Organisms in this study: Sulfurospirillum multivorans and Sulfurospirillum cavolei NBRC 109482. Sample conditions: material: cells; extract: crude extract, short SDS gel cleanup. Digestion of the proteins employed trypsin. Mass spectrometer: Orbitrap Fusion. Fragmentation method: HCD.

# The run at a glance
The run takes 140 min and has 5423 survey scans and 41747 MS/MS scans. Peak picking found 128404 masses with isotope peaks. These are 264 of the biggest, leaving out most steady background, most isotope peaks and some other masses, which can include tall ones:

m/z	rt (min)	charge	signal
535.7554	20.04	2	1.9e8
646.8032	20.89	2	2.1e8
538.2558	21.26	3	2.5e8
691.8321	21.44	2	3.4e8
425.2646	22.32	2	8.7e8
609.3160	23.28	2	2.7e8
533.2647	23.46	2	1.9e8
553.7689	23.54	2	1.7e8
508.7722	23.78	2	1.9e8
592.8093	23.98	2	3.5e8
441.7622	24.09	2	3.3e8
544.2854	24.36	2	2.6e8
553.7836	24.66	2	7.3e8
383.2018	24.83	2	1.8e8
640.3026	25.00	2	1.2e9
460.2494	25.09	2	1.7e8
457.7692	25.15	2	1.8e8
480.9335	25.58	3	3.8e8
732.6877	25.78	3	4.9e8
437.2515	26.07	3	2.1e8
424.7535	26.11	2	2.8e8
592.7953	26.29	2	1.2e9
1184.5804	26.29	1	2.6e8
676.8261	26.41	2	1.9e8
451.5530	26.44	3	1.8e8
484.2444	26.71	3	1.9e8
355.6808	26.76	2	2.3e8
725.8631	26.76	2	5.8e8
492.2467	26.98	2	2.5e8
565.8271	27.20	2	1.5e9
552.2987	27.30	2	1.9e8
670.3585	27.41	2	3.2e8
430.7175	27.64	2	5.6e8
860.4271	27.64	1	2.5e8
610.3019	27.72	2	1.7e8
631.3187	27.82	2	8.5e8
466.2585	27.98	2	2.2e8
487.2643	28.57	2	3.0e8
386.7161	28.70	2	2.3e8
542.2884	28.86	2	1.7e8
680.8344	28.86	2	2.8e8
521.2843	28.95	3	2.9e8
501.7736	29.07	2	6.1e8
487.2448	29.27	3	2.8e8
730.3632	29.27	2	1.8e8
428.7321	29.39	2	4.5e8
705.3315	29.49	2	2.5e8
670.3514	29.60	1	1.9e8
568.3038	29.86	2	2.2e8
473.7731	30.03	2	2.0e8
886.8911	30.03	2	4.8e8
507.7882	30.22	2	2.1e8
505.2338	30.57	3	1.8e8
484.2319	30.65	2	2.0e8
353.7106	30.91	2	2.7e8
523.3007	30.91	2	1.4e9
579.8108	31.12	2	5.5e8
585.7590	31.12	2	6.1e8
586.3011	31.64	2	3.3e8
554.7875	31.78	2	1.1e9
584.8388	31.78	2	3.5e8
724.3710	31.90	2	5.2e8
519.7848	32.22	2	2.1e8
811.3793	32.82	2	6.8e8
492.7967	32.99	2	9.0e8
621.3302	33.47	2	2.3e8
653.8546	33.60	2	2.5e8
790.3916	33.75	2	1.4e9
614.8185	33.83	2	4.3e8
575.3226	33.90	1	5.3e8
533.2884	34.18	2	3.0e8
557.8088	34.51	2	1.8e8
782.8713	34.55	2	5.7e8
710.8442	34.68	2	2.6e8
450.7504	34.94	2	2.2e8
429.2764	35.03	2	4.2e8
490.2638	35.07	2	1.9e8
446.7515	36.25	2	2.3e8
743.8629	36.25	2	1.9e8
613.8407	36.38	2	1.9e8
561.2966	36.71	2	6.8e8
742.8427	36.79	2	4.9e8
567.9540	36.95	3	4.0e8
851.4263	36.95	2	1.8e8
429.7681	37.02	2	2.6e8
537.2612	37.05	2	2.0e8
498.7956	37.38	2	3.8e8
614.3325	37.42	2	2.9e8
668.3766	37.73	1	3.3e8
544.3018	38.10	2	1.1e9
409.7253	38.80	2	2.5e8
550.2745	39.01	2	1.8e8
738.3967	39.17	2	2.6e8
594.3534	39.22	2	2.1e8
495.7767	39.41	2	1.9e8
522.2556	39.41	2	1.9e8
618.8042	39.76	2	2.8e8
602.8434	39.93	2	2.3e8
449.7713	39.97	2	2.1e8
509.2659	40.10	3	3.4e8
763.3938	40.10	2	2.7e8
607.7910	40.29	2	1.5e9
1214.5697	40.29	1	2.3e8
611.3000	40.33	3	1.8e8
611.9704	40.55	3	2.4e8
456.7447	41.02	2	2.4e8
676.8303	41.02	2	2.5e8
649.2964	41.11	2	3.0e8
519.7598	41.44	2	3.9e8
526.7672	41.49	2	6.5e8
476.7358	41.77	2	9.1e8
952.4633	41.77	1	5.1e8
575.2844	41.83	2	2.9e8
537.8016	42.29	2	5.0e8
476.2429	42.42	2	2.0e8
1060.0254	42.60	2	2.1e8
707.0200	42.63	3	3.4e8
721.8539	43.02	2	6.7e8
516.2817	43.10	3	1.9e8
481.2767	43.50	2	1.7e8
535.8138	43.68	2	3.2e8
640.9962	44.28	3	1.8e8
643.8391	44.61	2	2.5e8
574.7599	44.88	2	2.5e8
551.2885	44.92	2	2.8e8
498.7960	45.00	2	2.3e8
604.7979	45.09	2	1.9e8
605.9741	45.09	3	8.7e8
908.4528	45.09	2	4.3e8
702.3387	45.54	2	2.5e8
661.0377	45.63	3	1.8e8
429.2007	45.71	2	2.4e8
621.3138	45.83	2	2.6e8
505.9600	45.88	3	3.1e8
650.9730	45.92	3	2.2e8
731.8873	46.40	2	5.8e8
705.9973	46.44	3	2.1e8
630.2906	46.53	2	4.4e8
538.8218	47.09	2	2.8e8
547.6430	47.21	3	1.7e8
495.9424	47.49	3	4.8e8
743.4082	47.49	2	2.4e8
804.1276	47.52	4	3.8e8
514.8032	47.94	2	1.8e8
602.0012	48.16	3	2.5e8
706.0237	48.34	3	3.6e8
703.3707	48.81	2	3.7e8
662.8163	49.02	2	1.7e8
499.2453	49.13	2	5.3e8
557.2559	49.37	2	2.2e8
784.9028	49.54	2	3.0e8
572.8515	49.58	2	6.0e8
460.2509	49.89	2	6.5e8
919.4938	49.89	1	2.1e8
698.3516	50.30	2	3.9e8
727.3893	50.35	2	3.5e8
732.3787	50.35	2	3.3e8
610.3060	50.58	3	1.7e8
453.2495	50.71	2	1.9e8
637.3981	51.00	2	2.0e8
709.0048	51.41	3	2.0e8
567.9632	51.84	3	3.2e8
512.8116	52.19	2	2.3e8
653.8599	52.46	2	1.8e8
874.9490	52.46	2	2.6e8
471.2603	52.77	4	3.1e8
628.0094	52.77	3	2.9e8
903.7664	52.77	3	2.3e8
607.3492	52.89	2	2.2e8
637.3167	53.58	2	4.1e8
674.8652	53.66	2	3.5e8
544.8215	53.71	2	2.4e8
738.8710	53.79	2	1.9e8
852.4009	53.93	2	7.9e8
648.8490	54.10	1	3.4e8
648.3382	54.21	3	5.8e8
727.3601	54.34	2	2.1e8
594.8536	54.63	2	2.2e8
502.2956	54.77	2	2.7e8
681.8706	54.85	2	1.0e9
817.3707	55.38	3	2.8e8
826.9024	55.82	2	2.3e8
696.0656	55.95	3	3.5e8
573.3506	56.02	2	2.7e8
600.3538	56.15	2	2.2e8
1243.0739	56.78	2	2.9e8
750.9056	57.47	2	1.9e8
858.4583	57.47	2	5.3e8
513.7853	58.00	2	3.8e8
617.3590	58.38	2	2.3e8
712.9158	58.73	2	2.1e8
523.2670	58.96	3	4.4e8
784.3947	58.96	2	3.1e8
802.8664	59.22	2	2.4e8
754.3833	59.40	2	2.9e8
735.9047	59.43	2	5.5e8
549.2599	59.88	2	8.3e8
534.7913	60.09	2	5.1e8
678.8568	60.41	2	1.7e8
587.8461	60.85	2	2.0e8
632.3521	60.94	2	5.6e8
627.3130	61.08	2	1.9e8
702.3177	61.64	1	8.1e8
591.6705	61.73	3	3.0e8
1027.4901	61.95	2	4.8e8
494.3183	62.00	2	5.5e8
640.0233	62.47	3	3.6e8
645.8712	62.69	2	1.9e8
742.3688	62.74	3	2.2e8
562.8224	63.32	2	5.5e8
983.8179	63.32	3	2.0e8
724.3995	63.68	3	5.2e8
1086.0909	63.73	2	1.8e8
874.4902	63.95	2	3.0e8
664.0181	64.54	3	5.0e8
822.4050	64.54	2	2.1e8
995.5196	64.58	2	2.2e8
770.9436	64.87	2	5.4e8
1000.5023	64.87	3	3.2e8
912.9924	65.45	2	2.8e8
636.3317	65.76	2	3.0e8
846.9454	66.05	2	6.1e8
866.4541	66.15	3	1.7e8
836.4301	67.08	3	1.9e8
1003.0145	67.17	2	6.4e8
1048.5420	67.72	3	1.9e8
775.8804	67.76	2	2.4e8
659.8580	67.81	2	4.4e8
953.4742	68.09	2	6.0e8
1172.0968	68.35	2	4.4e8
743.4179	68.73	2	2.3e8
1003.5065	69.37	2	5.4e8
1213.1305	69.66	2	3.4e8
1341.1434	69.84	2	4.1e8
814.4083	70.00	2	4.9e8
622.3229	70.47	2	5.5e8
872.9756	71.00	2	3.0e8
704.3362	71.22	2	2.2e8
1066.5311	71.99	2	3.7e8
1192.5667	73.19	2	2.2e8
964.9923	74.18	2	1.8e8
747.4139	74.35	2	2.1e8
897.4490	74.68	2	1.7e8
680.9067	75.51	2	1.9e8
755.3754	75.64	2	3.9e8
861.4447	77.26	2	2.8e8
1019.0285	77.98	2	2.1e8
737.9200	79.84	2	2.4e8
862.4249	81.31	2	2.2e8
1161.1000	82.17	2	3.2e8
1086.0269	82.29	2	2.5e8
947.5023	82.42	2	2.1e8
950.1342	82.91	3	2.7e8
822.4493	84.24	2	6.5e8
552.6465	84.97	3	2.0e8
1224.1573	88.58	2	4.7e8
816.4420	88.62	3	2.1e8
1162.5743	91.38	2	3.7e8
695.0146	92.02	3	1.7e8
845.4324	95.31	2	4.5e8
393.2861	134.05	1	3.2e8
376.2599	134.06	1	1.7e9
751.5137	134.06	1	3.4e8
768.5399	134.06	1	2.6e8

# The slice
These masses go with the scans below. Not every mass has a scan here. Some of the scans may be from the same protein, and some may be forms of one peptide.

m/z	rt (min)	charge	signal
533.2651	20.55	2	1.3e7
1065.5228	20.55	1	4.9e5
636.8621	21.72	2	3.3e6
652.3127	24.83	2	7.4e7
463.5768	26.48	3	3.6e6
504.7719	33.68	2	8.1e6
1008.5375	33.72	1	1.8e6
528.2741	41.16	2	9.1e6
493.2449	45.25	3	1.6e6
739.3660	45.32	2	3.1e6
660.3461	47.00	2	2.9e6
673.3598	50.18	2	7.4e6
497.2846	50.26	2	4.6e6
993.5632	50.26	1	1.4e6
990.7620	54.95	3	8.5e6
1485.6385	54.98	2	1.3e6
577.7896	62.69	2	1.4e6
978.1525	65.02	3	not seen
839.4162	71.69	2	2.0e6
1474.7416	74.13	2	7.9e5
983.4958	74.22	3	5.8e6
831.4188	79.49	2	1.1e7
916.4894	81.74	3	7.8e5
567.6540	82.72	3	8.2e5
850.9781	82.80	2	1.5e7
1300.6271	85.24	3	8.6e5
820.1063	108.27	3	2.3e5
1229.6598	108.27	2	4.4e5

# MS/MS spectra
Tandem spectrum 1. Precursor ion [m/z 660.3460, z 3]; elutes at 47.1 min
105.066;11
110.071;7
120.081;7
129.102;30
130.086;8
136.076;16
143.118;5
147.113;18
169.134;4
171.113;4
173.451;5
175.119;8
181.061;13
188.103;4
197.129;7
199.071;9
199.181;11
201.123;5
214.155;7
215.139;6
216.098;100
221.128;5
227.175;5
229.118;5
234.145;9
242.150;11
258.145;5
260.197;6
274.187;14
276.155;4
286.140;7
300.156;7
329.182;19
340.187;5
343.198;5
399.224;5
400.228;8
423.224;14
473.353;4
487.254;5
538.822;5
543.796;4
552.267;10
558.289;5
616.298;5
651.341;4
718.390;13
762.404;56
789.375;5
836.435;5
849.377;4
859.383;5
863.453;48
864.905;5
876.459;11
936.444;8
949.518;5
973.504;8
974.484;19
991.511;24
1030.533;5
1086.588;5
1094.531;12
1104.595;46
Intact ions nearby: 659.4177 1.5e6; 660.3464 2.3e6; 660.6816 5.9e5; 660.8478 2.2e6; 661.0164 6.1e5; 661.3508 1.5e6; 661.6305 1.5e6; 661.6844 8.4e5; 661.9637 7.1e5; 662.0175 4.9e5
Interpretation: unidentified

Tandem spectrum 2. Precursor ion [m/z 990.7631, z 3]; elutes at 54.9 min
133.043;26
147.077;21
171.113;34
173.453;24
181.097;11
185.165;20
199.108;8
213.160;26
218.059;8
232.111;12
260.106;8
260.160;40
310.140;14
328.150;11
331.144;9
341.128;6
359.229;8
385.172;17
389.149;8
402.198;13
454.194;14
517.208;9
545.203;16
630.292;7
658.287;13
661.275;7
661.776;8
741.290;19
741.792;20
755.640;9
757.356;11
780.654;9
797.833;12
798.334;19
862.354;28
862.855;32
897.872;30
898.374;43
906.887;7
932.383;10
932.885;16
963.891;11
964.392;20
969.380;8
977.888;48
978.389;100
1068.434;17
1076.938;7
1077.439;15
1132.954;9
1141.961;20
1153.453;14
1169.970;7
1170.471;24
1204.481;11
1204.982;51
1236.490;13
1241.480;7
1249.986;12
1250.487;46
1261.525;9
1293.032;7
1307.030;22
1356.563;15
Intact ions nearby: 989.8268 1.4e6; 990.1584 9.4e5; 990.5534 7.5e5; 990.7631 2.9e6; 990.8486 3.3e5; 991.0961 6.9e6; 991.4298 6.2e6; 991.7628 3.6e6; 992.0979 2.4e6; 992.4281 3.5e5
Interpretation: C(+57.02)VEC(+57.02)VGHHSSPAC(+57.02)IEAC(+57.02)PTEGC(+57.02)IVLGA (0.99)
Fragment annotation:
* 978.389 = b17++ M+1
* 977.888 = b17++
* 898.374 = b16++ M+1
* 260.160 = y3
* 862.855 = b15++ M+1
* 897.872 = b16++
* 862.354 = b15++
* 133.043 = a1
* 147.077 = y2
* 741.792 = b13++ M+1
* 741.290 = b13++
* 798.334 = b14++ M+1
* 385.172 = int. PTEG
* 545.203 = int. PTEGC(+57.02)
* 1077.439 = b19++ M+1
* 1153.453 = b10
* 310.140 = int. PTE-H2O
* 658.287 = int. PTEGC(+57.02)I
* 232.111 = a2
* 1249.986 = b22++
* 797.833 = b14++
* 328.150 = int. PTE
* 331.144 = int. GC(+57.02)I
* 260.106 = b2
* 661.776 = b12++ M+1
* 359.229 = y4
* 389.149 = b3
* 1169.970 = b21++
* 1076.938 = b19++
* 661.275 = b12++

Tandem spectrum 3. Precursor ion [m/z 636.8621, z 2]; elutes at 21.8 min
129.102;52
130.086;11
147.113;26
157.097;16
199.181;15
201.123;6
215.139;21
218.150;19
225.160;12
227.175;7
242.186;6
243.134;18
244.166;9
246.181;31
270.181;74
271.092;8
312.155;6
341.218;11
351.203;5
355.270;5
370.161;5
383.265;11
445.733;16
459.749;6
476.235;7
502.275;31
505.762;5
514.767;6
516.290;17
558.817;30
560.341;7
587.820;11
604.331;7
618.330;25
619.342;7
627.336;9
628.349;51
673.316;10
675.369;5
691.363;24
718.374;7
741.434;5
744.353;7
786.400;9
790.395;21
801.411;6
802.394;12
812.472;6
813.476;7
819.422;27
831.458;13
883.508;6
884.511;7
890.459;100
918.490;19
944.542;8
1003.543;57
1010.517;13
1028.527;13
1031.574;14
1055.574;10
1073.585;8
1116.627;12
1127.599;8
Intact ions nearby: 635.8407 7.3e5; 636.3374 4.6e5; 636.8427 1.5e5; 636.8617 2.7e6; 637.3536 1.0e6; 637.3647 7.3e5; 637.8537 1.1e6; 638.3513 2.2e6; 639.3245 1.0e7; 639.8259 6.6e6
Interpretation: GVIIAQSKEEAK (0.99)
Fragment annotation:
* 890.459 = y8
* 270.181 = b3
* 1003.543 = y9
* 129.102 = a2
* 628.349 = prec-NH3++
* 502.275 = y9++
* 558.817 = y10++
* 819.422 = y7
* 147.113 = y1
* 691.363 = y6
* 218.150 = y2
* 157.097 = b2
* 445.733 = y8++
* 199.181 = int. II-CO
* 1116.627 = y10
* 802.394 = y7-NH3
* 383.265 = b4
* 130.086 = y1-NH3
* 1055.574 = b10
* 227.175 = int. II
* 476.235 = y4
* 604.331 = y5
* 801.411 = y7-H2O
* 242.186 = a3
* 201.123 = y2-NH3
* 355.270 = a4

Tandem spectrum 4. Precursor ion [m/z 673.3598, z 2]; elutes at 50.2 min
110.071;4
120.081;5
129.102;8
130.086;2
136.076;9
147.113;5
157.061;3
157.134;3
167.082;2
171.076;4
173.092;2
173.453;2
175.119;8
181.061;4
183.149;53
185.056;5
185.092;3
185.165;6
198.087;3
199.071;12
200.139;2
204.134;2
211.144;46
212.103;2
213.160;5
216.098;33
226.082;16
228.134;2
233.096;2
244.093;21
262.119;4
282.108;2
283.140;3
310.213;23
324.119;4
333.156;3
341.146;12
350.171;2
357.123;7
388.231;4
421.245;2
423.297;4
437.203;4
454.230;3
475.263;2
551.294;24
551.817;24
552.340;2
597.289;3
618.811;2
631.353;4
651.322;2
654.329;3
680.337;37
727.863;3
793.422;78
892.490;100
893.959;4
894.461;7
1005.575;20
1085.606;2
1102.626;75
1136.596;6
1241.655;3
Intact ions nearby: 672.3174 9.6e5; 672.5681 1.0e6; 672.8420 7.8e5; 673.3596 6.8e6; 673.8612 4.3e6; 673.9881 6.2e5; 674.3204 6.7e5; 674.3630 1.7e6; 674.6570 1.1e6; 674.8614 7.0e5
Interpretation: NEPIVLEYNVR (0.99)
Fragment annotation:
* 892.490 = y7
* 793.422 = y6
* 1102.626 = y9
* 183.149 = int. PI-CO
* 211.144 = int. PI
* 680.337 = y5
* 216.098 = a2
* 551.817 = y9++
* 551.294 = y4
* 310.213 = int. PIV
* 244.093 = b2
* 1005.575 = y8
* 226.082 = b2-H2O
* 341.146 = b3
* 136.076 = Imm-Y
* 175.119 = y1
* 185.165 = int. IV-CO
* 213.160 = int. IV
* 423.297 = int. PIVL
* 388.231 = y3
* 324.119 = b3-NH3
* 437.203 = b4-NH3
* 454.230 = b4
* 552.340 = int. PIVLE
* 1085.606 = y9-NH3

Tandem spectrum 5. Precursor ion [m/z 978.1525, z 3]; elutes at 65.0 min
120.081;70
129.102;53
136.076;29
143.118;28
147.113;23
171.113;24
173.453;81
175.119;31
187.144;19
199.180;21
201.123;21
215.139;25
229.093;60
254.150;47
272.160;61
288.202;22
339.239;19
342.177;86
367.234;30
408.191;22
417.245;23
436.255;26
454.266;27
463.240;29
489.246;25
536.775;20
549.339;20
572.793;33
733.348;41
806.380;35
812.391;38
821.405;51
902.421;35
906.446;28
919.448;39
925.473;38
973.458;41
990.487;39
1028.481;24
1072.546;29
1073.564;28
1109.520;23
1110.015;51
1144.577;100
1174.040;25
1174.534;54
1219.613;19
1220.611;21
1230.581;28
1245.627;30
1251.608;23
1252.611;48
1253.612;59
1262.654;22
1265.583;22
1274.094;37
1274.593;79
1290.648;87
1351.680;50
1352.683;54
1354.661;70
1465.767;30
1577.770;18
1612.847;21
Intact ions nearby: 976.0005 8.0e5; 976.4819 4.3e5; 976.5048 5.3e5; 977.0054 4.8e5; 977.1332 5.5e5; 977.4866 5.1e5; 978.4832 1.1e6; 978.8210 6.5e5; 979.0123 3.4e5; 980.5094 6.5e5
Interpretation: RDPNVTEIFFAPGNGATPQLGQNVTC(+57.02)K isolated at M+1 (0.90)
Fragment annotation:
* 1144.577 = y10
* 1290.648 = b11
* 342.177 = b6++
* 120.081 = Imm-F
* 229.093 = int. GNG
* 129.102 = y1-H2O
* 821.405 = y16++
* 925.473 = b8
* 812.391 = b7
* 806.380 = y7
* 572.793 = y10++
* 1245.627 = y11
* 463.240 = b8++
* 1072.546 = b9
* 489.246 = y4-H2O
* 147.113 = y1
* 1262.654 = a11
* 408.191 = y3
* 1220.611 = b10 M+1
* 536.775 = b9++
* 1219.613 = b10

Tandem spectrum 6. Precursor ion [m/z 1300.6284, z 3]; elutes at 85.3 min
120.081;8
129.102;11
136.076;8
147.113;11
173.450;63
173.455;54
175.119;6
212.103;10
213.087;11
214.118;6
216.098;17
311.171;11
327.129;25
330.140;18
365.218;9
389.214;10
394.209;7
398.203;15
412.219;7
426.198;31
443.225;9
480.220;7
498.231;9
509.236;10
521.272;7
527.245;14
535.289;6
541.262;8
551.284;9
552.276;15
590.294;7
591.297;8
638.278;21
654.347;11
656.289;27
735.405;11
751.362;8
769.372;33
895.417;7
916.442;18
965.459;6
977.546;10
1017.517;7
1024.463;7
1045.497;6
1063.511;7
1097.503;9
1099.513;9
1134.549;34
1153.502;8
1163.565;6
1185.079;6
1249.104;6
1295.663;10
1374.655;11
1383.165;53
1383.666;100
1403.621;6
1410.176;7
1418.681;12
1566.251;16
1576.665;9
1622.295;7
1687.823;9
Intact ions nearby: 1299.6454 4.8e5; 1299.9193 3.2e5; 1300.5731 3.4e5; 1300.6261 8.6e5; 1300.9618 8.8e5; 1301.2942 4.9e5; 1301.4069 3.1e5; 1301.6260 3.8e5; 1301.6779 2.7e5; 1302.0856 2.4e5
Interpretation: DPNVTEIFFAPGNGATPQLGQNVTC(+57.02)KDYEALADFAK isolated at M+1 (0.90)
Fragment annotation:
* 1383.666 = y26++ M+1
* 1383.165 = y26++
* 1134.549 = b10
* 769.372 = b7
* 426.198 = b4
* 656.289 = b6
* 327.129 = b3
* 638.278 = b6-H2O
* 916.442 = b8
* 398.203 = a4
* 527.245 = b5
* 1418.681 = y27++
* 311.171 = int. PNV
* 147.113 = y1
* 654.347 = int. PNVTEI
* 129.102 = y1-H2O
* 213.087 = b2
* 1374.655 = y26-NH3++
* 735.405 = y7
* 212.103 = int. PN
* 509.236 = b5-H2O
* 498.231 = int. PGNGAT
* 365.218 = y3
* 551.284 = y5
* 443.225 = int. QNVT
* 136.076 = Imm-Y
* 120.081 = Imm-F
* 541.262 = int. PNVTE
* 751.362 = b7-H2O
* 1063.511 = b9
* 1622.295 = y30++
* 1410.176 = y27-NH3++
* 412.219 = int. PNVT
* 1249.104 = y23++
* 1045.497 = b9-H2O
* 214.118 = int. NV
* 965.459 = y17++
* 1185.079 = y21++

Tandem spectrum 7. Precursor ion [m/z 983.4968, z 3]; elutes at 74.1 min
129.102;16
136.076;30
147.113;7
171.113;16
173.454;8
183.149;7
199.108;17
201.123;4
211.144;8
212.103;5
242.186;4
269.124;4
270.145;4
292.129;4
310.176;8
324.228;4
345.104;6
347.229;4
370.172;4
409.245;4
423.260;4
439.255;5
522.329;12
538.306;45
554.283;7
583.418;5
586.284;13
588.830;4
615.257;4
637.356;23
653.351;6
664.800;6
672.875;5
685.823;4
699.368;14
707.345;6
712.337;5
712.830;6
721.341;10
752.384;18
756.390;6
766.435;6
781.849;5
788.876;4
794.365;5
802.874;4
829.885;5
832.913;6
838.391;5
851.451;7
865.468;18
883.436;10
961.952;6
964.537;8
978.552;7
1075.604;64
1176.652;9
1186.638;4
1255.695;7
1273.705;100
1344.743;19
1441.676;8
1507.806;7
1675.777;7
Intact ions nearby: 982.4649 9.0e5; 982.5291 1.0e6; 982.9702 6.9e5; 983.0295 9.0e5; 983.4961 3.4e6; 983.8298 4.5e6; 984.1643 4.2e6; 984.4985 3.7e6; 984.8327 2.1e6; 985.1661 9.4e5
Interpretation: LKDNDIGPNTGGMGAYAPTPLIDDVLYK (0.99)
Fragment annotation:
* 1273.705 = y11
* 1075.604 = y9
* 538.306 = y9++
* 136.076 = Imm-Y
* 637.356 = y5
* 1344.743 = y12
* 865.468 = y7
* 752.384 = y6
* 199.108 = int. PT
* 129.102 = y1-H2O
* 171.113 = int. IG
* 699.368 = b6
* 586.284 = b5
* 522.329 = y4
* 721.341 = b15++
* 1176.652 = y10
* 1441.676 = b15
* 211.144 = int. PL
* 310.176 = y2
* 978.552 = y8
* 1507.806 = y13
* 1255.695 = y11-H2O
* 147.113 = y1
* 1675.777 = b17
* 183.149 = int. PL-CO
* 554.283 = int. PLIDD
* 345.104 = int. DND
* 756.390 = b7
* 712.830 = b15-NH3++
* 653.351 = int. PLIDDV
* 712.337 = b15-H2O++
* 672.875 = y12++
* 829.885 = b17-NH3++
* 212.103 = int. PN
* 439.255 = int. PLID
* 794.365 = b16-NH3++
* 838.391 = b17++
* 370.172 = int. GPNT
* 270.145 = int. APT
* 269.124 = int. GPN
* 802.874 = b16++
* 588.830 = y10++
* 292.129 = int. GAY
* 423.260 = y3
* 242.186 = b2
* 324.228 = int. PLI
* 409.245 = int. PTPL
* 685.823 = b14++

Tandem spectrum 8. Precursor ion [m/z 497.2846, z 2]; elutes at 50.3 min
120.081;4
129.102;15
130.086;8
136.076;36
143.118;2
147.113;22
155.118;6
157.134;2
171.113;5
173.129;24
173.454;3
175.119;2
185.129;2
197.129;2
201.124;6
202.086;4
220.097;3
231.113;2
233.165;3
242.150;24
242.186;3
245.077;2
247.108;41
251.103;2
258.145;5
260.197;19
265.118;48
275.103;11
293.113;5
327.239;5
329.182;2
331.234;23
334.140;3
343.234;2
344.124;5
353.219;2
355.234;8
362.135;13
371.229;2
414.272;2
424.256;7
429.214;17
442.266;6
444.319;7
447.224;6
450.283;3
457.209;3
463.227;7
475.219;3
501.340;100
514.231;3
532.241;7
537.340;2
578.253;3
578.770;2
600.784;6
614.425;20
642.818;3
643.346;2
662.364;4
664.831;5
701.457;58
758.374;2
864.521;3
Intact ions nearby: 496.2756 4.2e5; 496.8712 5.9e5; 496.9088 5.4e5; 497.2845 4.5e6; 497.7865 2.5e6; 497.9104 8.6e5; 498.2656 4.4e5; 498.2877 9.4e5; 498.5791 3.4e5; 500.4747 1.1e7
Interpretation: EYSIGLALK (0.99)
Fragment annotation:
* 501.340 = y5
* 701.457 = y7
* 265.118 = a2
* 136.076 = Imm-Y
* 242.150 = int. GLA
* 173.129 = int. SI-CO
* 331.234 = y3
* 147.113 = y1
* 614.425 = y6
* 260.197 = y2
* 129.102 = y1-H2O
* 362.135 = b3-H2O
* 275.103 = b2-H2O
* 130.086 = y1-NH3
* 355.234 = int. IGLA
* 444.319 = y4
* 532.241 = b5-H2O
* 201.124 = int. SI
* 171.113 = int. IG
* 258.145 = int. SIG
* 293.113 = b2
* 475.219 = b4-H2O
* 864.521 = y8
* 242.186 = y2-H2O
* 371.229 = int. SIGL
* 251.103 = int. YS
* 157.134 = int. LA-CO
* 185.129 = int. LA
* 143.118 = int. IG-CO

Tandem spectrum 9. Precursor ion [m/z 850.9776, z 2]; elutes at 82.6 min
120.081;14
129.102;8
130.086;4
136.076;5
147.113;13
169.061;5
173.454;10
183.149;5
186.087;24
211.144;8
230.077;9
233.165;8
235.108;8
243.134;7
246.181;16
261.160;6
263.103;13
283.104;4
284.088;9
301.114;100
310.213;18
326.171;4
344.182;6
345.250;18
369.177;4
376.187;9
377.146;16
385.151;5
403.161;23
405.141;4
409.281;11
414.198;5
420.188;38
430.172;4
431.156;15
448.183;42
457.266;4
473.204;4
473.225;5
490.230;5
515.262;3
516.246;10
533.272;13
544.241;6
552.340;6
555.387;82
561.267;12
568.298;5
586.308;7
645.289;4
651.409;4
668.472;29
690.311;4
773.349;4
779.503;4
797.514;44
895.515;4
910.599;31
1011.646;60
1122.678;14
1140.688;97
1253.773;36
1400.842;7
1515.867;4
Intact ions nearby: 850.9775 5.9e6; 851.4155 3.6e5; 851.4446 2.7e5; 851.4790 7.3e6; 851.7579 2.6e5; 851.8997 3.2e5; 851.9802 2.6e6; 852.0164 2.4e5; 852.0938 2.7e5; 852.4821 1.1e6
Interpretation: ANDFIETLELPIVVK (0.99)
Fragment annotation:
* 301.114 = b3
* 1140.688 = y10
* 555.387 = y5
* 1011.646 = y9
* 797.514 = y7
* 448.183 = b4
* 420.188 = a4
* 1253.773 = y11
* 910.599 = y8
* 668.472 = y6
* 186.087 = b2
* 345.250 = y3
* 310.213 = int. PIV
* 377.146 = int. NDF
* 246.181 = y2
* 431.156 = b4-NH3
* 1122.678 = y10-H2O
* 120.081 = Imm-F
* 263.103 = int. DF
* 533.272 = a5
* 147.113 = y1
* 561.267 = b5
* 409.281 = int. PIVV
* 230.077 = int. ND
* 284.088 = b3-NH3
* 376.187 = int. DFI
* 211.144 = int. LP
* 233.165 = int. FI-CO
* 235.108 = int. DF-CO
* 129.102 = y1-H2O
* 243.134 = int. IE
* 1400.842 = y12
* 261.160 = int. FI
* 344.182 = int. IET
* 544.241 = b5-NH3
* 490.230 = int. NDFI
* 169.061 = b2-NH3
* 473.225 = int. ETLE
* 183.149 = int. LP-CO
* 690.311 = b6
* 779.503 = y7-H2O
* 130.086 = y1-NH3
* 326.171 = int. IET-H2O
* 457.266 = int. IETL
* 1515.867 = y13
* 283.104 = b3-H2O
* 773.349 = b7-H2O
* 430.172 = b4-H2O

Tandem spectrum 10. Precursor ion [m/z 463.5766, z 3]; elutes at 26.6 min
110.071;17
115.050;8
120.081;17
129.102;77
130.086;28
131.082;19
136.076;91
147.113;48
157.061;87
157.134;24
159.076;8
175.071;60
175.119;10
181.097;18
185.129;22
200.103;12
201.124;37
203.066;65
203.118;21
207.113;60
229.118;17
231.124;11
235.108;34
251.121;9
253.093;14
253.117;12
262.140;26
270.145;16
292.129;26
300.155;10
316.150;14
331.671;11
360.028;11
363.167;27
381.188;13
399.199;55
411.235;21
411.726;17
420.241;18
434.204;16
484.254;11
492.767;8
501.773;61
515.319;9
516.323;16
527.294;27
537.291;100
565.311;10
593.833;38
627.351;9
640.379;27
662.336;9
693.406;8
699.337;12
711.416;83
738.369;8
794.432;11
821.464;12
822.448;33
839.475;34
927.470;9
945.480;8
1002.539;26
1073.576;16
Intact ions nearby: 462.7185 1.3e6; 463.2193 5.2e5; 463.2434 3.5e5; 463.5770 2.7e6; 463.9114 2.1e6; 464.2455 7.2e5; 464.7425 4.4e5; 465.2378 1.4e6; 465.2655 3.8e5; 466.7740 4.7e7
Interpretation: SDIAYQALKHDK (0.99)
Fragment annotation:
* 537.291 = y9++
* 136.076 = Imm-Y
* 711.416 = y6
* 129.102 = y1-H2O
* 203.066 = b2
* 501.773 = y8++
* 175.071 = a2
* 207.113 = int. AY-CO
* 399.199 = y3
* 147.113 = y1
* 593.833 = y10++
* 201.124 = int. DI-CO
* 839.475 = y7
* 235.108 = int. AY
* 822.448 = y7-NH3
* 130.086 = y1-NH3
* 363.167 = int. AYQ
* 640.379 = y5
* 527.294 = y4
* 1002.539 = y8
* 262.140 = y2
* 292.129 = int. YQ
* 157.134 = int. IA-CO
* 185.129 = int. IA
* 411.235 = y7-H2O++
* 420.241 = y7++
* 411.726 = y7-NH3++
* 110.071 = Imm-H
* 229.118 = int. DI
* 1073.576 = y9
* 434.204 = int. AYQA
* 253.093 = int. HD
* 316.150 = b3
* 381.188 = y3-H2O
* 200.103 = y3++
* 821.464 = y7-H2O
* 300.155 = int. DIA
* 693.406 = y6-H2O
* 492.767 = y8-H2O++

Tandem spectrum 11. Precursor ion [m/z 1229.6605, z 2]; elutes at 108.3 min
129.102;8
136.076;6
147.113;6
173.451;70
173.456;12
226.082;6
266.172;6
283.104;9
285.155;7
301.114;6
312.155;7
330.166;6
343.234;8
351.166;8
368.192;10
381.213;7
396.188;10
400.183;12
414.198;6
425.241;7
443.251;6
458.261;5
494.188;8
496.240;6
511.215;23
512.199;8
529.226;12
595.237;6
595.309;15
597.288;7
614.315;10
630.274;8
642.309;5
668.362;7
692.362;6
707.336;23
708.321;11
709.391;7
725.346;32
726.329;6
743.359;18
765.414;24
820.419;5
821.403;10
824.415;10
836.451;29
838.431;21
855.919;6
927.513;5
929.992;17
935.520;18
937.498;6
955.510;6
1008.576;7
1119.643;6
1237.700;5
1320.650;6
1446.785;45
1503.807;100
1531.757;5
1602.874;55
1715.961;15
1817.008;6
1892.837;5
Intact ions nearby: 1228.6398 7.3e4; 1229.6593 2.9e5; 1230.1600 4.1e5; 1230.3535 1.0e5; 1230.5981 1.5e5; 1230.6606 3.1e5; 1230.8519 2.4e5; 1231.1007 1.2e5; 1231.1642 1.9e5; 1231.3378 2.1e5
Interpretation: ENGIDLTIVGPETALVAGIVDSFK (0.99)
Fragment annotation:
* 1503.807 = y15
* 1602.874 = y16
* 1446.785 = y14
* 725.346 = b7-H2O
* 836.451 = y8
* 765.414 = y7
* 511.215 = b5-H2O
* 838.431 = b8-H2O
* 935.520 = y9
* 743.359 = b7
* 1715.961 = y17
* 595.309 = y5
* 400.183 = int. NGID
* 529.226 = b5
* 396.188 = b4-H2O
* 614.315 = a6
* 283.104 = b3-H2O
* 129.102 = y1-H2O
* 512.199 = b5-NH3
* 381.213 = y3
* 312.155 = int. DLT-H2O
* 285.155 = int. NGI
* 226.082 = b2-H2O
* 414.198 = b4
* 496.240 = y4
* 1817.008 = y18
* 1119.643 = y11
* 330.166 = int. DLT
* 301.114 = b3
* 726.329 = b7-NH3
* 147.113 = y1
* 955.510 = b9
* 937.498 = b9-H2O
* 443.251 = int. IDLT
* 642.309 = b6
* 927.513 = a9

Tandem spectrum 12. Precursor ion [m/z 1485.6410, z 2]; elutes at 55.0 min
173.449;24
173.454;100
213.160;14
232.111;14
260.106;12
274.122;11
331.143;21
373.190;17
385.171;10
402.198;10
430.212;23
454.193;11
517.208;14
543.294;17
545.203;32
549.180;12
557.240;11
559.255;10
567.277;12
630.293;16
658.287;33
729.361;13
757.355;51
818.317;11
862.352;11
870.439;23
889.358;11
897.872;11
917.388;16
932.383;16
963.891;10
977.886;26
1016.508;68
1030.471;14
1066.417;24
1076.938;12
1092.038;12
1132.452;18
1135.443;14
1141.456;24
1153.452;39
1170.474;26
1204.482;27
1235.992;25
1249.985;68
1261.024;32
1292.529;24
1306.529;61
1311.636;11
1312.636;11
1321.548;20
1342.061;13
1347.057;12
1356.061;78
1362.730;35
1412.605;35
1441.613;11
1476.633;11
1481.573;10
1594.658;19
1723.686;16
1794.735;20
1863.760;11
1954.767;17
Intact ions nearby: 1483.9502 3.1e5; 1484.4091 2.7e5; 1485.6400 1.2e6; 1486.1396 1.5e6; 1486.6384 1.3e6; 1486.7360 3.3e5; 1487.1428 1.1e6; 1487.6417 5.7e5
Same neutral mass as scan 2, at another charge and at about the same time. Shared peaks include that scan's b2, b10, b15++, b16++, b17++, b19++ and b22++.
Interpretation: C(+57.02)VEC(+57.02)VGHHSSPAC(+57.02)IEAC(+57.02)PTEGC(+57.02)IVLGA (0.99)
Fragment annotation:
* 1356.061 = b24++
* 1249.985 = b22++
* 1016.508 = y10
* 1306.529 = b23++
* 1153.452 = b10
* 1412.605 = b25++
* 658.287 = int. PTEGC(+57.02)I
* 545.203 = int. PTEGC(+57.02)
* 977.886 = b17++
* 1141.456 = b20++
* 1066.417 = b9
* 430.212 = int. GC(+57.02)IV
* 331.143 = int. GC(+57.02)I
* 1794.735 = b16
* 1321.548 = b12
* 1594.658 = b14
* 1132.452 = b20-H2O++
* 373.190 = int. C(+57.02)IV
* 1954.767 = b17
* 1723.686 = b15
* 1135.443 = b10-H2O
* 213.160 = int. IV
* 232.111 = a2
* 1347.057 = b24-H2O++
* 260.106 = b2
* 549.180 = b4
* 1076.938 = b19++
* 897.872 = b16++
* 274.122 = int. C(+57.02)I
* 1476.633 = prec-H2O++
* 862.352 = b15++
* 1481.573 = b13
* 385.171 = int. PTEG

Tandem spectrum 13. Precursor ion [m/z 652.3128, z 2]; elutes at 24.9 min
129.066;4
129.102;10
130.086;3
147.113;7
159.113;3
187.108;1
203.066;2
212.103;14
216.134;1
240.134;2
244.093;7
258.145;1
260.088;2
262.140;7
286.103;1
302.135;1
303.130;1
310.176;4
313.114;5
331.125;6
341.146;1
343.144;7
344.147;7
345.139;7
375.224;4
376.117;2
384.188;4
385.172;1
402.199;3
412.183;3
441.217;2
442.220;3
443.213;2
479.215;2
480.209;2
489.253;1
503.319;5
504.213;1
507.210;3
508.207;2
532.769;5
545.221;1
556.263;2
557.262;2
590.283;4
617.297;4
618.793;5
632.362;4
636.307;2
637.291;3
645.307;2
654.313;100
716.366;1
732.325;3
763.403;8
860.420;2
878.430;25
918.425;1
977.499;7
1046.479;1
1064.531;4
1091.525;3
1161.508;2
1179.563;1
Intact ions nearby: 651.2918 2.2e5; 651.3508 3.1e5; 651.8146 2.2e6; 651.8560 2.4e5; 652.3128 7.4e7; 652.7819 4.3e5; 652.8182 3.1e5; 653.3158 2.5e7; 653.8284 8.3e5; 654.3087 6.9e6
Interpretation: no confident match

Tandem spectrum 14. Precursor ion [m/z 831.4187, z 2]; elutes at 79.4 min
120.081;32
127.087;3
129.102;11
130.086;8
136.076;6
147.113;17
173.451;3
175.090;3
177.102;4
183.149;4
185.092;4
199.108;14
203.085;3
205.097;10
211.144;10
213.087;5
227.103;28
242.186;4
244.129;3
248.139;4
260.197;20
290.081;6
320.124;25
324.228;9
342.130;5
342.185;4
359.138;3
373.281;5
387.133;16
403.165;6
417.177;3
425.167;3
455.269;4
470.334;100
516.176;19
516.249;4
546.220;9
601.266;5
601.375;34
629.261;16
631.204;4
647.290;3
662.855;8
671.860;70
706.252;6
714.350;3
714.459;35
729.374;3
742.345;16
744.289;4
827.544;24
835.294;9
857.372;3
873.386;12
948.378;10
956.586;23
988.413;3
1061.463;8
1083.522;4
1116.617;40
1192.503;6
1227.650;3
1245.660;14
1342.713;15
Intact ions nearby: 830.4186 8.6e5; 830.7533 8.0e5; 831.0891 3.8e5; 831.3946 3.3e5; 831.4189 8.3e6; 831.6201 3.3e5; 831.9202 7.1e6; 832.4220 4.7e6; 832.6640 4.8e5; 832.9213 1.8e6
Interpretation: FGDPEC(+57.02)EILMPLLK (0.99)
Fragment annotation:
* 470.334 = y4
* 671.860 = y11++
* 1116.617 = y9
* 714.459 = y6
* 601.375 = y5
* 120.081 = Imm-F
* 227.103 = int. PE
* 320.124 = b3
* 827.544 = y7
* 956.586 = y8
* 260.197 = y2
* 516.176 = int. PEC(+57.02)E
* 147.113 = y1
* 387.133 = int. PEC(+57.02)
* 629.261 = int. PEC(+57.02)EI
* 742.345 = int. PEC(+57.02)EIL
* 1342.713 = y11
* 1245.660 = y10
* 199.108 = int. PE-CO
* 129.102 = y1-H2O
* 211.144 = int. PL
* 205.097 = b2
* 948.378 = b8
* 324.228 = int. PLL
* 546.220 = b5
* 835.294 = b7
* 662.855 = y11-H2O++
* 1061.463 = b9
* 130.086 = y1-NH3
* 403.165 = int. C(+57.02)EI
* 706.252 = b6
* 290.081 = int. EC(+57.02)
* 1192.503 = b10
* 342.130 = int. DPE
* 213.087 = int. DP
* 373.281 = y3
* 183.149 = int. PL-CO
* 516.249 = int. C(+57.02)EIL
* 342.185 = int. LMP
* 455.269 = int. ILMP
* 242.186 = y2-H2O
* 177.102 = a2
* 185.092 = int. DP-CO
* 417.177 = b4
* 1227.650 = y10-H2O
* 729.374 = y12++

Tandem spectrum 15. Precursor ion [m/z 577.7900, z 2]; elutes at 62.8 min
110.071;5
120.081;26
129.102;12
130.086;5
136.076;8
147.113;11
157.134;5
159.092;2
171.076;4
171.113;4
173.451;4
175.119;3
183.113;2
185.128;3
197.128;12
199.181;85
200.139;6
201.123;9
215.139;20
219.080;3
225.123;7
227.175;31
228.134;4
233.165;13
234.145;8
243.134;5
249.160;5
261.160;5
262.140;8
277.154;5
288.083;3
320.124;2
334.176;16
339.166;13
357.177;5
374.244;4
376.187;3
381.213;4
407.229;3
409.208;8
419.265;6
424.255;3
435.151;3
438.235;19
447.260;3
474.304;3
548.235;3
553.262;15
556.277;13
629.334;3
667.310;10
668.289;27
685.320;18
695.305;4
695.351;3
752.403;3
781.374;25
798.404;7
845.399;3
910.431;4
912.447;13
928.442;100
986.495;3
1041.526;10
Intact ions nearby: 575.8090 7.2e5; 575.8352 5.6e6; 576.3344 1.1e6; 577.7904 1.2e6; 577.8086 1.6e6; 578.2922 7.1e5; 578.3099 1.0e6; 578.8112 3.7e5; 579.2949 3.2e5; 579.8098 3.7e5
Interpretation: ELNIEFFDK (0.99)
Fragment annotation:
* 668.289 = y5-NH3
* 120.081 = Imm-F
* 781.374 = y6-NH3
* 215.139 = a2
* 685.320 = y5
* 339.166 = b3-H2O
* 556.277 = y4
* 912.447 = y7
* 129.102 = y1-H2O
* 147.113 = y1
* 667.310 = y5-H2O
* 262.140 = y2
* 409.208 = y3
* 225.123 = b2-H2O
* 798.404 = y6
* 357.177 = b3
* 243.134 = b2
* 130.086 = y1-NH3
Looks chimeric with: LIFLDDGFSK (2+), giving b2 227.175, y2 234.145, b3 374.244, y3 381.213, y4 438.235, y5 553.262, y8 928.442, y9 1041.526

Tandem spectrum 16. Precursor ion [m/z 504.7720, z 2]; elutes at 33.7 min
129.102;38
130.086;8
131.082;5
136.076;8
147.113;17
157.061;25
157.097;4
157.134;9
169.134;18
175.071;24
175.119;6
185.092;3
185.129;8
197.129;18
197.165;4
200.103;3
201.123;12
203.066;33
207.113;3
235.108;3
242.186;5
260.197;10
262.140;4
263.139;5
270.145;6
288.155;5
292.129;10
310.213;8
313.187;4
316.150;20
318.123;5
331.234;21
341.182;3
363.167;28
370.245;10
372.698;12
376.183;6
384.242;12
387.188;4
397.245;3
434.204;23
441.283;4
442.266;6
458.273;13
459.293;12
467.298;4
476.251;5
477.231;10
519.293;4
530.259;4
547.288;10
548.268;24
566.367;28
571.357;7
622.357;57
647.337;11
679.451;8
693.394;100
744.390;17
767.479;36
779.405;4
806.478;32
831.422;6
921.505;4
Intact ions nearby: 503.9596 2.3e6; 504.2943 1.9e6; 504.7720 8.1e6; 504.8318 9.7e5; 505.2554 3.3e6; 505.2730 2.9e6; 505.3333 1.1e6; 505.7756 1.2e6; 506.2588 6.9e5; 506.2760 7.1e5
Compared with scan 10, this peptide measures about 380.18 Da lighter. Shared peaks include that scan's b2, b3 and y1. Shifted by that mass: scan 10's y5 to 260.197 (y2 here), y6 to 331.234 (y3 here), y7 to 459.293 (y4 here), y8 to 622.357 (y5 here), y9 to 693.394 (y6 here).
Interpretation: SDIAYQALK (0.99)
Fragment annotation:
* 693.394 = y6
* 622.357 = y5
* 129.102 = y1-H2O
* 203.066 = b2
* 806.478 = y7
* 363.167 = int. AYQ
* 175.071 = a2
* 434.204 = int. AYQA
* 331.234 = y3
* 316.150 = b3
* 147.113 = y1
* 459.293 = y4
* 260.197 = y2
* 292.129 = int. YQ
* 157.134 = int. IA-CO
* 136.076 = Imm-Y
* 185.129 = int. IA
* 130.086 = y1-NH3
* 442.266 = y4-NH3
* 242.186 = y2-H2O
* 288.155 = a3
* 476.251 = int. IAYQ
* 921.505 = y8
* 387.188 = b4
* 441.283 = y4-H2O
* 313.187 = int. QAL
* 235.108 = int. AY
* 207.113 = int. AY-CO
* 200.103 = int. QA

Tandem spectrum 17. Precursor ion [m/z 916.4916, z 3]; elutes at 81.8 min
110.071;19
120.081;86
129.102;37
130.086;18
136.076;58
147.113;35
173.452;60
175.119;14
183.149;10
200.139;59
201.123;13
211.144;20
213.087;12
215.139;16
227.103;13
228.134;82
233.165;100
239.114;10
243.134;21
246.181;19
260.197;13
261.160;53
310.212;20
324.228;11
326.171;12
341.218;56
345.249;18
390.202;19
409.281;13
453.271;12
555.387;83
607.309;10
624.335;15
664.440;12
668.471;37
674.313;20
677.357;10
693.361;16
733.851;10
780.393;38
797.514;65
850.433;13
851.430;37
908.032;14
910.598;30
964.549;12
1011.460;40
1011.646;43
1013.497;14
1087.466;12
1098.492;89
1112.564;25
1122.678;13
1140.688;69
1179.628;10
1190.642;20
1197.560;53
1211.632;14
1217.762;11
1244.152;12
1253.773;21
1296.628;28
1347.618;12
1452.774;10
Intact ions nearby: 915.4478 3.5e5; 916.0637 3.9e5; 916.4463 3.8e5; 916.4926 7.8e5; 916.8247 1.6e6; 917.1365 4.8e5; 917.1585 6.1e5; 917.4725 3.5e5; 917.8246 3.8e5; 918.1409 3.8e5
Relative to scan 9, the neutral mass is about 1046.51 Da heavier. The peaks in common include that scan's y3, y5, y6, y7, y8, y9, y10 and y11. Moved by the same mass: scan 9's b3 to 1347.618 (b12 here).
Interpretation: FIETNDAQKANDFIETLELPIVVK (0.99)
Fragment annotation:
* 233.165 = a2
* 120.081 = Imm-F
* 555.387 = y5
* 1140.688 = y10
* 797.514 = y7
* 200.139 = int. KA
* 261.160 = b2
* 1011.646 = y9
* 129.102 = y1-H2O
* 668.471 = y6
* 147.113 = y1
* 910.598 = y8
* 243.134 = int. IE
* 1253.773 = y11
* 674.313 = b12++
* 310.212 = int. PIV
* 211.144 = int. LP
* 390.202 = b3
* 246.181 = y2
* 345.249 = y3
* 130.086 = y1-NH3
* 215.139 = int. TL
* 1122.678 = y10-H2O
* 409.281 = int. PIVV
* 453.271 = int. LELP
* 1244.152 = y22++
* 1347.618 = b12
* 324.228 = int. LPI
* 1179.628 = y21++
* 183.149 = int. LP-CO
Looks chimeric with: NILPLLEGNPEYVVVSC(+57.02)ASC(+57.02)TTALK (3+), giving b2 228.134, y2 260.197, b3 341.218, b6 664.440, y6 693.361, y7 780.393, y8 851.430, b9 964.549, y9 1011.460, y10 1098.492, b11 1190.642, y11 1197.560, y12 1296.628, b13 1452.774

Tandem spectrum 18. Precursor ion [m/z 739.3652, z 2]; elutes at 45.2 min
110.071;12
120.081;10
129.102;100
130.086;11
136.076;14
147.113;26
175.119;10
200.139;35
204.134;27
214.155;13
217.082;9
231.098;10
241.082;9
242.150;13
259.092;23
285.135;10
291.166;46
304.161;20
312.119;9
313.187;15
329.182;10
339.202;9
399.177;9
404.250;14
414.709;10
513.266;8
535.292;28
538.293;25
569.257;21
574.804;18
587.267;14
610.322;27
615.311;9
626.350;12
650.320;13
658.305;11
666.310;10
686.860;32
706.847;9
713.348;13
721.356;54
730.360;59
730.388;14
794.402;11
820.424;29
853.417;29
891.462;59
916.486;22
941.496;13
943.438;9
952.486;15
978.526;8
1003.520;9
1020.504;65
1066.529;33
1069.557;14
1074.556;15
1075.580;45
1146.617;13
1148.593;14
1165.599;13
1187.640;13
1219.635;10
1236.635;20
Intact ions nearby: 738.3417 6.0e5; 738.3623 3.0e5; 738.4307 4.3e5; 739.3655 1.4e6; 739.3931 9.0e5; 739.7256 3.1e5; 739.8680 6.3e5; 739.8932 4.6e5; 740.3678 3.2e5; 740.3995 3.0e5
Interpretation: EEAKEAVADMLSGK (0.99)
Fragment annotation:
* 129.102 = y1-H2O
* 1020.504 = y10
* 730.360 = prec-H2O++
* 891.462 = y9
* 721.356 = y7
* 291.166 = y3
* 200.139 = int. AK
* 820.424 = y8
* 535.292 = y5
* 204.134 = y2
* 610.322 = y12++
* 147.113 = y1
* 259.092 = b2
* 569.257 = b5-H2O
* 574.804 = y11++
* 1148.593 = y11
* 404.250 = y4
* 587.267 = b5
* 650.320 = y6
* 130.086 = y1-NH3
* 658.305 = b6
* 231.098 = a2
* 414.709 = b8++
* 1219.635 = y12
* 666.310 = b13++
* 329.182 = int. EAK
* 943.438 = b9
* 241.082 = b2-H2O
* 312.119 = b3-H2O
Looks chimeric with: QLAVNVNGSYIGSR (2+), giving y1 175.119, b2 242.150, b3 313.187, y8 853.417, y9 952.486, y10 1066.529, y11 1165.599, y12 1236.635

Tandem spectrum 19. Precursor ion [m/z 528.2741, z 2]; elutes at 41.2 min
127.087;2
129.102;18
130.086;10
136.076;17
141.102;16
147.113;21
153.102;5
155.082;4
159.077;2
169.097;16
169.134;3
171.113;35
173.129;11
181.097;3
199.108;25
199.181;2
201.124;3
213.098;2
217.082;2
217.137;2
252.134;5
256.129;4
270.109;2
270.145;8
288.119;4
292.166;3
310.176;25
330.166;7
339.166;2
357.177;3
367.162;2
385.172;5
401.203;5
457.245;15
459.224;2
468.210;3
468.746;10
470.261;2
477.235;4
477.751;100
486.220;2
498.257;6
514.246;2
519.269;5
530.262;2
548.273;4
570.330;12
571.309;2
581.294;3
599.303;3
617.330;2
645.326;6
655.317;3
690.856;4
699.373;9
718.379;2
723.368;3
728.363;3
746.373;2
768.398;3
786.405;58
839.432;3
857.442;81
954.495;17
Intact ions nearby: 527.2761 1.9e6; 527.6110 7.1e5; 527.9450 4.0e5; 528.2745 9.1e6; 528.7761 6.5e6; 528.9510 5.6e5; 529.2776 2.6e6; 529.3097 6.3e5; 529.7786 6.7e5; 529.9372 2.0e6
Interpretation: TPASELFYK (0.99)
Fragment annotation:
* 477.751 = y8++
* 857.442 = y7
* 786.405 = y6
* 171.113 = a2
* 199.108 = b2
* 310.176 = y2
* 147.113 = y1
* 129.102 = y1-H2O
* 136.076 = Imm-Y
* 954.495 = y8
* 141.102 = int. PA-CO
* 169.097 = int. PA
* 457.245 = y3
* 570.330 = y4
* 468.746 = y8-H2O++
* 130.086 = y1-NH3
* 699.373 = y5
* 270.145 = b3
* 330.166 = int. SEL
* 645.326 = int. PASELF
* 498.257 = int. PASEL
* 385.172 = int. PASE
* 401.203 = int. ASEL
* 519.269 = prec-H2O++
* 252.134 = b3-H2O
* 477.235 = int. SELF
* 288.119 = int. ASE
* 256.129 = int. PAS
* 181.097 = b2-H2O
* 728.363 = b7-H2O
* 599.303 = b6
* 839.432 = y7-H2O
* 292.166 = y2-H2O
* 768.398 = y6-H2O
* 357.177 = b4
* 581.294 = b6-H2O
* 468.210 = b5-H2O
* 718.379 = a7
* 159.077 = int. AS
* 217.082 = int. SE
* 270.109 = int. ASE-H2O
* 486.220 = b5
* 746.373 = b7
* 339.166 = b4-H2O
* 571.309 = a6

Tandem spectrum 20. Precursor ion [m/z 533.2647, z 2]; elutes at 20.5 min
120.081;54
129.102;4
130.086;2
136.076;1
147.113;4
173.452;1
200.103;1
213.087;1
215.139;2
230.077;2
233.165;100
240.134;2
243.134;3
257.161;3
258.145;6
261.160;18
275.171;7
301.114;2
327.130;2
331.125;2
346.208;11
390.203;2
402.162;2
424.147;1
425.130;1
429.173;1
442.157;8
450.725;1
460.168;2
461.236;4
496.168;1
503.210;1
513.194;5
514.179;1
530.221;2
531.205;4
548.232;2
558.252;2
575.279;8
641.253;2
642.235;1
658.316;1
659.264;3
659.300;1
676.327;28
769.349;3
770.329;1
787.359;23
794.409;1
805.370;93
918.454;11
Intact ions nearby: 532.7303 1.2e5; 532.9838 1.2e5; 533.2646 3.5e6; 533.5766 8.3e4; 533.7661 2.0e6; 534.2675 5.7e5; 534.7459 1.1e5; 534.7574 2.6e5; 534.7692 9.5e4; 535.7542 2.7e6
Relative to scan 17, the neutral mass is about 1681.94 Da lighter. Recurring here: scan 17's b2, b3 and y1.
Interpretation: FIETNDAQK (0.99)
Fragment annotation:
* 233.165 = a2
* 805.370 = y7
* 120.081 = Imm-F
* 676.327 = y6
* 787.359 = y7-H2O
* 261.160 = b2
* 918.454 = y8
* 346.208 = y3
* 575.279 = y5
* 275.171 = y2
* 258.145 = y2-NH3
* 461.236 = y4
* 147.113 = y1
* 129.102 = y1-H2O
* 257.161 = y2-H2O
* 243.134 = int. IE
* 460.168 = int. ETND
* 215.139 = int. IE-CO
* 390.203 = b3
* 402.162 = int. TNDA
* 301.114 = int. NDA
* 331.125 = int. TND
* 130.086 = y1-NH3
* 230.077 = int. ND
* 558.252 = y5-NH3
* 450.725 = y8-H2O++
* 200.103 = int. AQ
* 659.300 = y6-NH3
* 658.316 = y6-H2O
* 429.173 = int. NDAQ

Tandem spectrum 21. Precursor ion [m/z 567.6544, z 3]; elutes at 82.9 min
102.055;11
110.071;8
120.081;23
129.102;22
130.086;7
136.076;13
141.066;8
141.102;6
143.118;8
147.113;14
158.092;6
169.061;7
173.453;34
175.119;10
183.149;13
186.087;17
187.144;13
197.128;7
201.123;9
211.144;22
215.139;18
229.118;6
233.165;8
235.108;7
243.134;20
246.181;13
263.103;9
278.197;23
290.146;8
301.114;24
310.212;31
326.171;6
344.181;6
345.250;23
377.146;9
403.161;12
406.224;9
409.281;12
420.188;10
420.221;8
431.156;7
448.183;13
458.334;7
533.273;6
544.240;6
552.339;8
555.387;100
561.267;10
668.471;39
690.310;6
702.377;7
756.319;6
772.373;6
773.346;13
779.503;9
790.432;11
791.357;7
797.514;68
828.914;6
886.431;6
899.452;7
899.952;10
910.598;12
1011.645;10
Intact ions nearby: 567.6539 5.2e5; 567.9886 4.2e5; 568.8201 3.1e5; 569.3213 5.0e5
The same neutral mass as scan 9, at another charge and at about the same time. Shared peaks include scan 9's y1, y2, y3, y5, y6, y7, y8 and y9.
Interpretation: ANDFIETLELPIVVK (0.99)
Fragment annotation:
* 555.387 = y5
* 797.514 = y7
* 668.471 = y6
* 310.212 = int. PIV
* 301.114 = b3
* 278.197 = y5++
* 345.250 = y3
* 120.081 = Imm-F
* 211.144 = int. LP
* 129.102 = y1-H2O
* 243.134 = int. IE
* 215.139 = int. TL
* 186.087 = b2
* 147.113 = y1
* 187.144 = int. TL-CO
* 773.346 = b7-H2O
* 183.149 = int. LP-CO
* 246.181 = y2
* 448.183 = b4
* 910.598 = y8
* 409.281 = int. PIVV
* 102.055 = Imm-E
* 561.267 = b5
* 1011.645 = y9
* 420.188 = a4
* 377.146 = int. NDF
* 779.503 = y7-H2O
* 263.103 = int. DF
* 458.334 = y4
* 235.108 = int. DF-CO
* 197.128 = int. TL-H2O
* 431.156 = b4-NH3
* 791.357 = b7
* 130.086 = y1-NH3
* 169.061 = b2-NH3
* 344.181 = int. IET
* 326.171 = int. IET-H2O
* 690.310 = b6
* 533.273 = a5
* 544.240 = b5-NH3
* 158.092 = a2
* 886.431 = b8-H2O

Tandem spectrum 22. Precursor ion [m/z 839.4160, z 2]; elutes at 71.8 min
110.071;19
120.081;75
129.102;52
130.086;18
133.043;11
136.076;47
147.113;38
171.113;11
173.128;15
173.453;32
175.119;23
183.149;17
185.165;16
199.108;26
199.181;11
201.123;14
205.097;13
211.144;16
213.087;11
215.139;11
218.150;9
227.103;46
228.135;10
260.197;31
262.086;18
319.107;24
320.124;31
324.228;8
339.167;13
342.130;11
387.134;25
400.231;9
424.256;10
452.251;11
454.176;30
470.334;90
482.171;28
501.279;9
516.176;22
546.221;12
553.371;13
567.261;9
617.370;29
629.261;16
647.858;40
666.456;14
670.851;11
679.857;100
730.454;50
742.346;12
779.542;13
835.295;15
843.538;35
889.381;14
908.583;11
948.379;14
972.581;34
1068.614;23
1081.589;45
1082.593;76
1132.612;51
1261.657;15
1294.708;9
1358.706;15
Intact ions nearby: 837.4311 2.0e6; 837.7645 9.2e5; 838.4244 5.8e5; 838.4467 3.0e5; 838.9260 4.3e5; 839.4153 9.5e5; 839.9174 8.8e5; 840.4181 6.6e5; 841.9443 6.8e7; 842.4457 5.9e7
Relative to scan 14, this peptide measures about 15.99 Da heavier. The peaks in common include that scan's b2, b3, b5, b7, b8, y1, y2 and y4. Moved by the same mass: that scan's y5 to 617.370, y6 to 730.454, y7 to 843.538, y8 to 972.581, y9 to 1132.612.
Interpretation: FGDPEC(+57.02)EILM(+15.99)PLLK (0.99)
Fragment annotation:
* 679.857 = y11++
* 470.334 = y4
* 120.081 = Imm-F
* 129.102 = y1-H2O
* 1132.612 = y9
* 730.454 = y6
* 227.103 = int. PE
* 647.858 = y11-CH4SO++
* 147.113 = y1
* 843.538 = y7
* 972.581 = y8
* 320.124 = b3
* 260.197 = y2
* 617.370 = y5
* 199.108 = int. PE-CO
* 387.134 = int. PEC(+57.02)
* 1068.614 = y9-CH4SO
* 516.176 = int. PEC(+57.02)E
* 130.086 = y1-NH3
* 183.149 = int. PL-CO
* 629.261 = int. PEC(+57.02)EI
* 211.144 = int. PL
* 835.295 = b7
* 1261.657 = y10
* 1358.706 = y11
* 948.379 = b8
* 666.456 = y6-CH4SO
* 779.542 = y7-CH4SO
* 205.097 = b2
* 553.371 = y5-CH4SO
* 742.346 = int. PEC(+57.02)EIL
* 546.221 = b5
* 133.043 = Imm-C(cam)
* 908.583 = y8-CH4SO
* 342.130 = int. DPE
* 670.851 = y11-H2O++
* 213.087 = int. DP
* 1294.708 = y11-CH4SO
* 324.228 = int. PLL

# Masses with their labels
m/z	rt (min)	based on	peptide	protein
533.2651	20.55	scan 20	FIETNDAQK	purD
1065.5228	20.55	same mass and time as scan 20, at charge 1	FIETNDAQK	purD
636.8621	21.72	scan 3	GVIIAQSKEEAK	purD
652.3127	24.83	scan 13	unknown	-
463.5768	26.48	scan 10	SDIAYQALKHDK	purD
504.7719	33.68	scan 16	SDIAYQALK	purD
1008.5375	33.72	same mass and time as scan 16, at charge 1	SDIAYQALK	purD
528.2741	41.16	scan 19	TPASELFYK	purD
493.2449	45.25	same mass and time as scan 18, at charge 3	EEAKEAVADMLSGK	purD
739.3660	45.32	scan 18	EEAKEAVADMLSGK	purD
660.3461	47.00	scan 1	unknown	-
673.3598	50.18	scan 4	NEPIVLEYNVR	purD
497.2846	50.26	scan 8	EYSIGLALK	purD
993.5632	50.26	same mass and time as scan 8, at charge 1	EYSIGLALK	purD
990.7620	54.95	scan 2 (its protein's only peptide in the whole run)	C(+57.02)VEC(+57.02)VGHHSSPAC(+57.02)IEAC(+57.02)PTEGC(+57.02)IVLGA	Ferredoxin (A0AA86DYZ5) (rests on one peptide)
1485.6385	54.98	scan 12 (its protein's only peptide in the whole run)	C(+57.02)VEC(+57.02)VGHHSSPAC(+57.02)IEAC(+57.02)PTEGC(+57.02)IVLGA	Ferredoxin (A0AA86DYZ5) (rests on one peptide)
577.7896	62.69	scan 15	ELNIEFFDK	purD
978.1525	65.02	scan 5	RDPNVTEIFFAPGNGATPQLGQNVTC(+57.02)K isolated at M+1	purD
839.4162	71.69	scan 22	FGDPEC(+57.02)EILM(+15.99)PLLK	purD
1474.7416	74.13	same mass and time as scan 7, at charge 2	LKDNDIGPNTGGMGAYAPTPLIDDVLYK	purD
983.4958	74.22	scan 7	LKDNDIGPNTGGMGAYAPTPLIDDVLYK	purD
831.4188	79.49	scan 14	FGDPEC(+57.02)EILMPLLK	purD
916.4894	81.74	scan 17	FIETNDAQKANDFIETLELPIVVK	purD
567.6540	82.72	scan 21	ANDFIETLELPIVVK	purD
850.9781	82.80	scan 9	ANDFIETLELPIVVK	purD
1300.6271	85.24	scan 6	DPNVTEIFFAPGNGATPQLGQNVTC(+57.02)KDYEALADFAK isolated at M+1	purD
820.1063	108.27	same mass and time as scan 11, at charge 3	ENGIDLTIVGPETALVAGIVDSFK	purD
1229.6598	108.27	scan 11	ENGIDLTIVGPETALVAGIVDSFK	purD

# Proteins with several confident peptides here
- Scans 3, 4, 5, 6, 7, 8, 9, 10, 11, 14, 15, 16, 17, 18, 19, 20, 21 and 22: 16 peptides of Phosphoribosylamine--glycine ligase (purD, A0AA86DZ39). These scans cover residues 12-81, 118-141, 150-171, 214-241, 275-308, 316-324 and 413-424 of its 424 residues.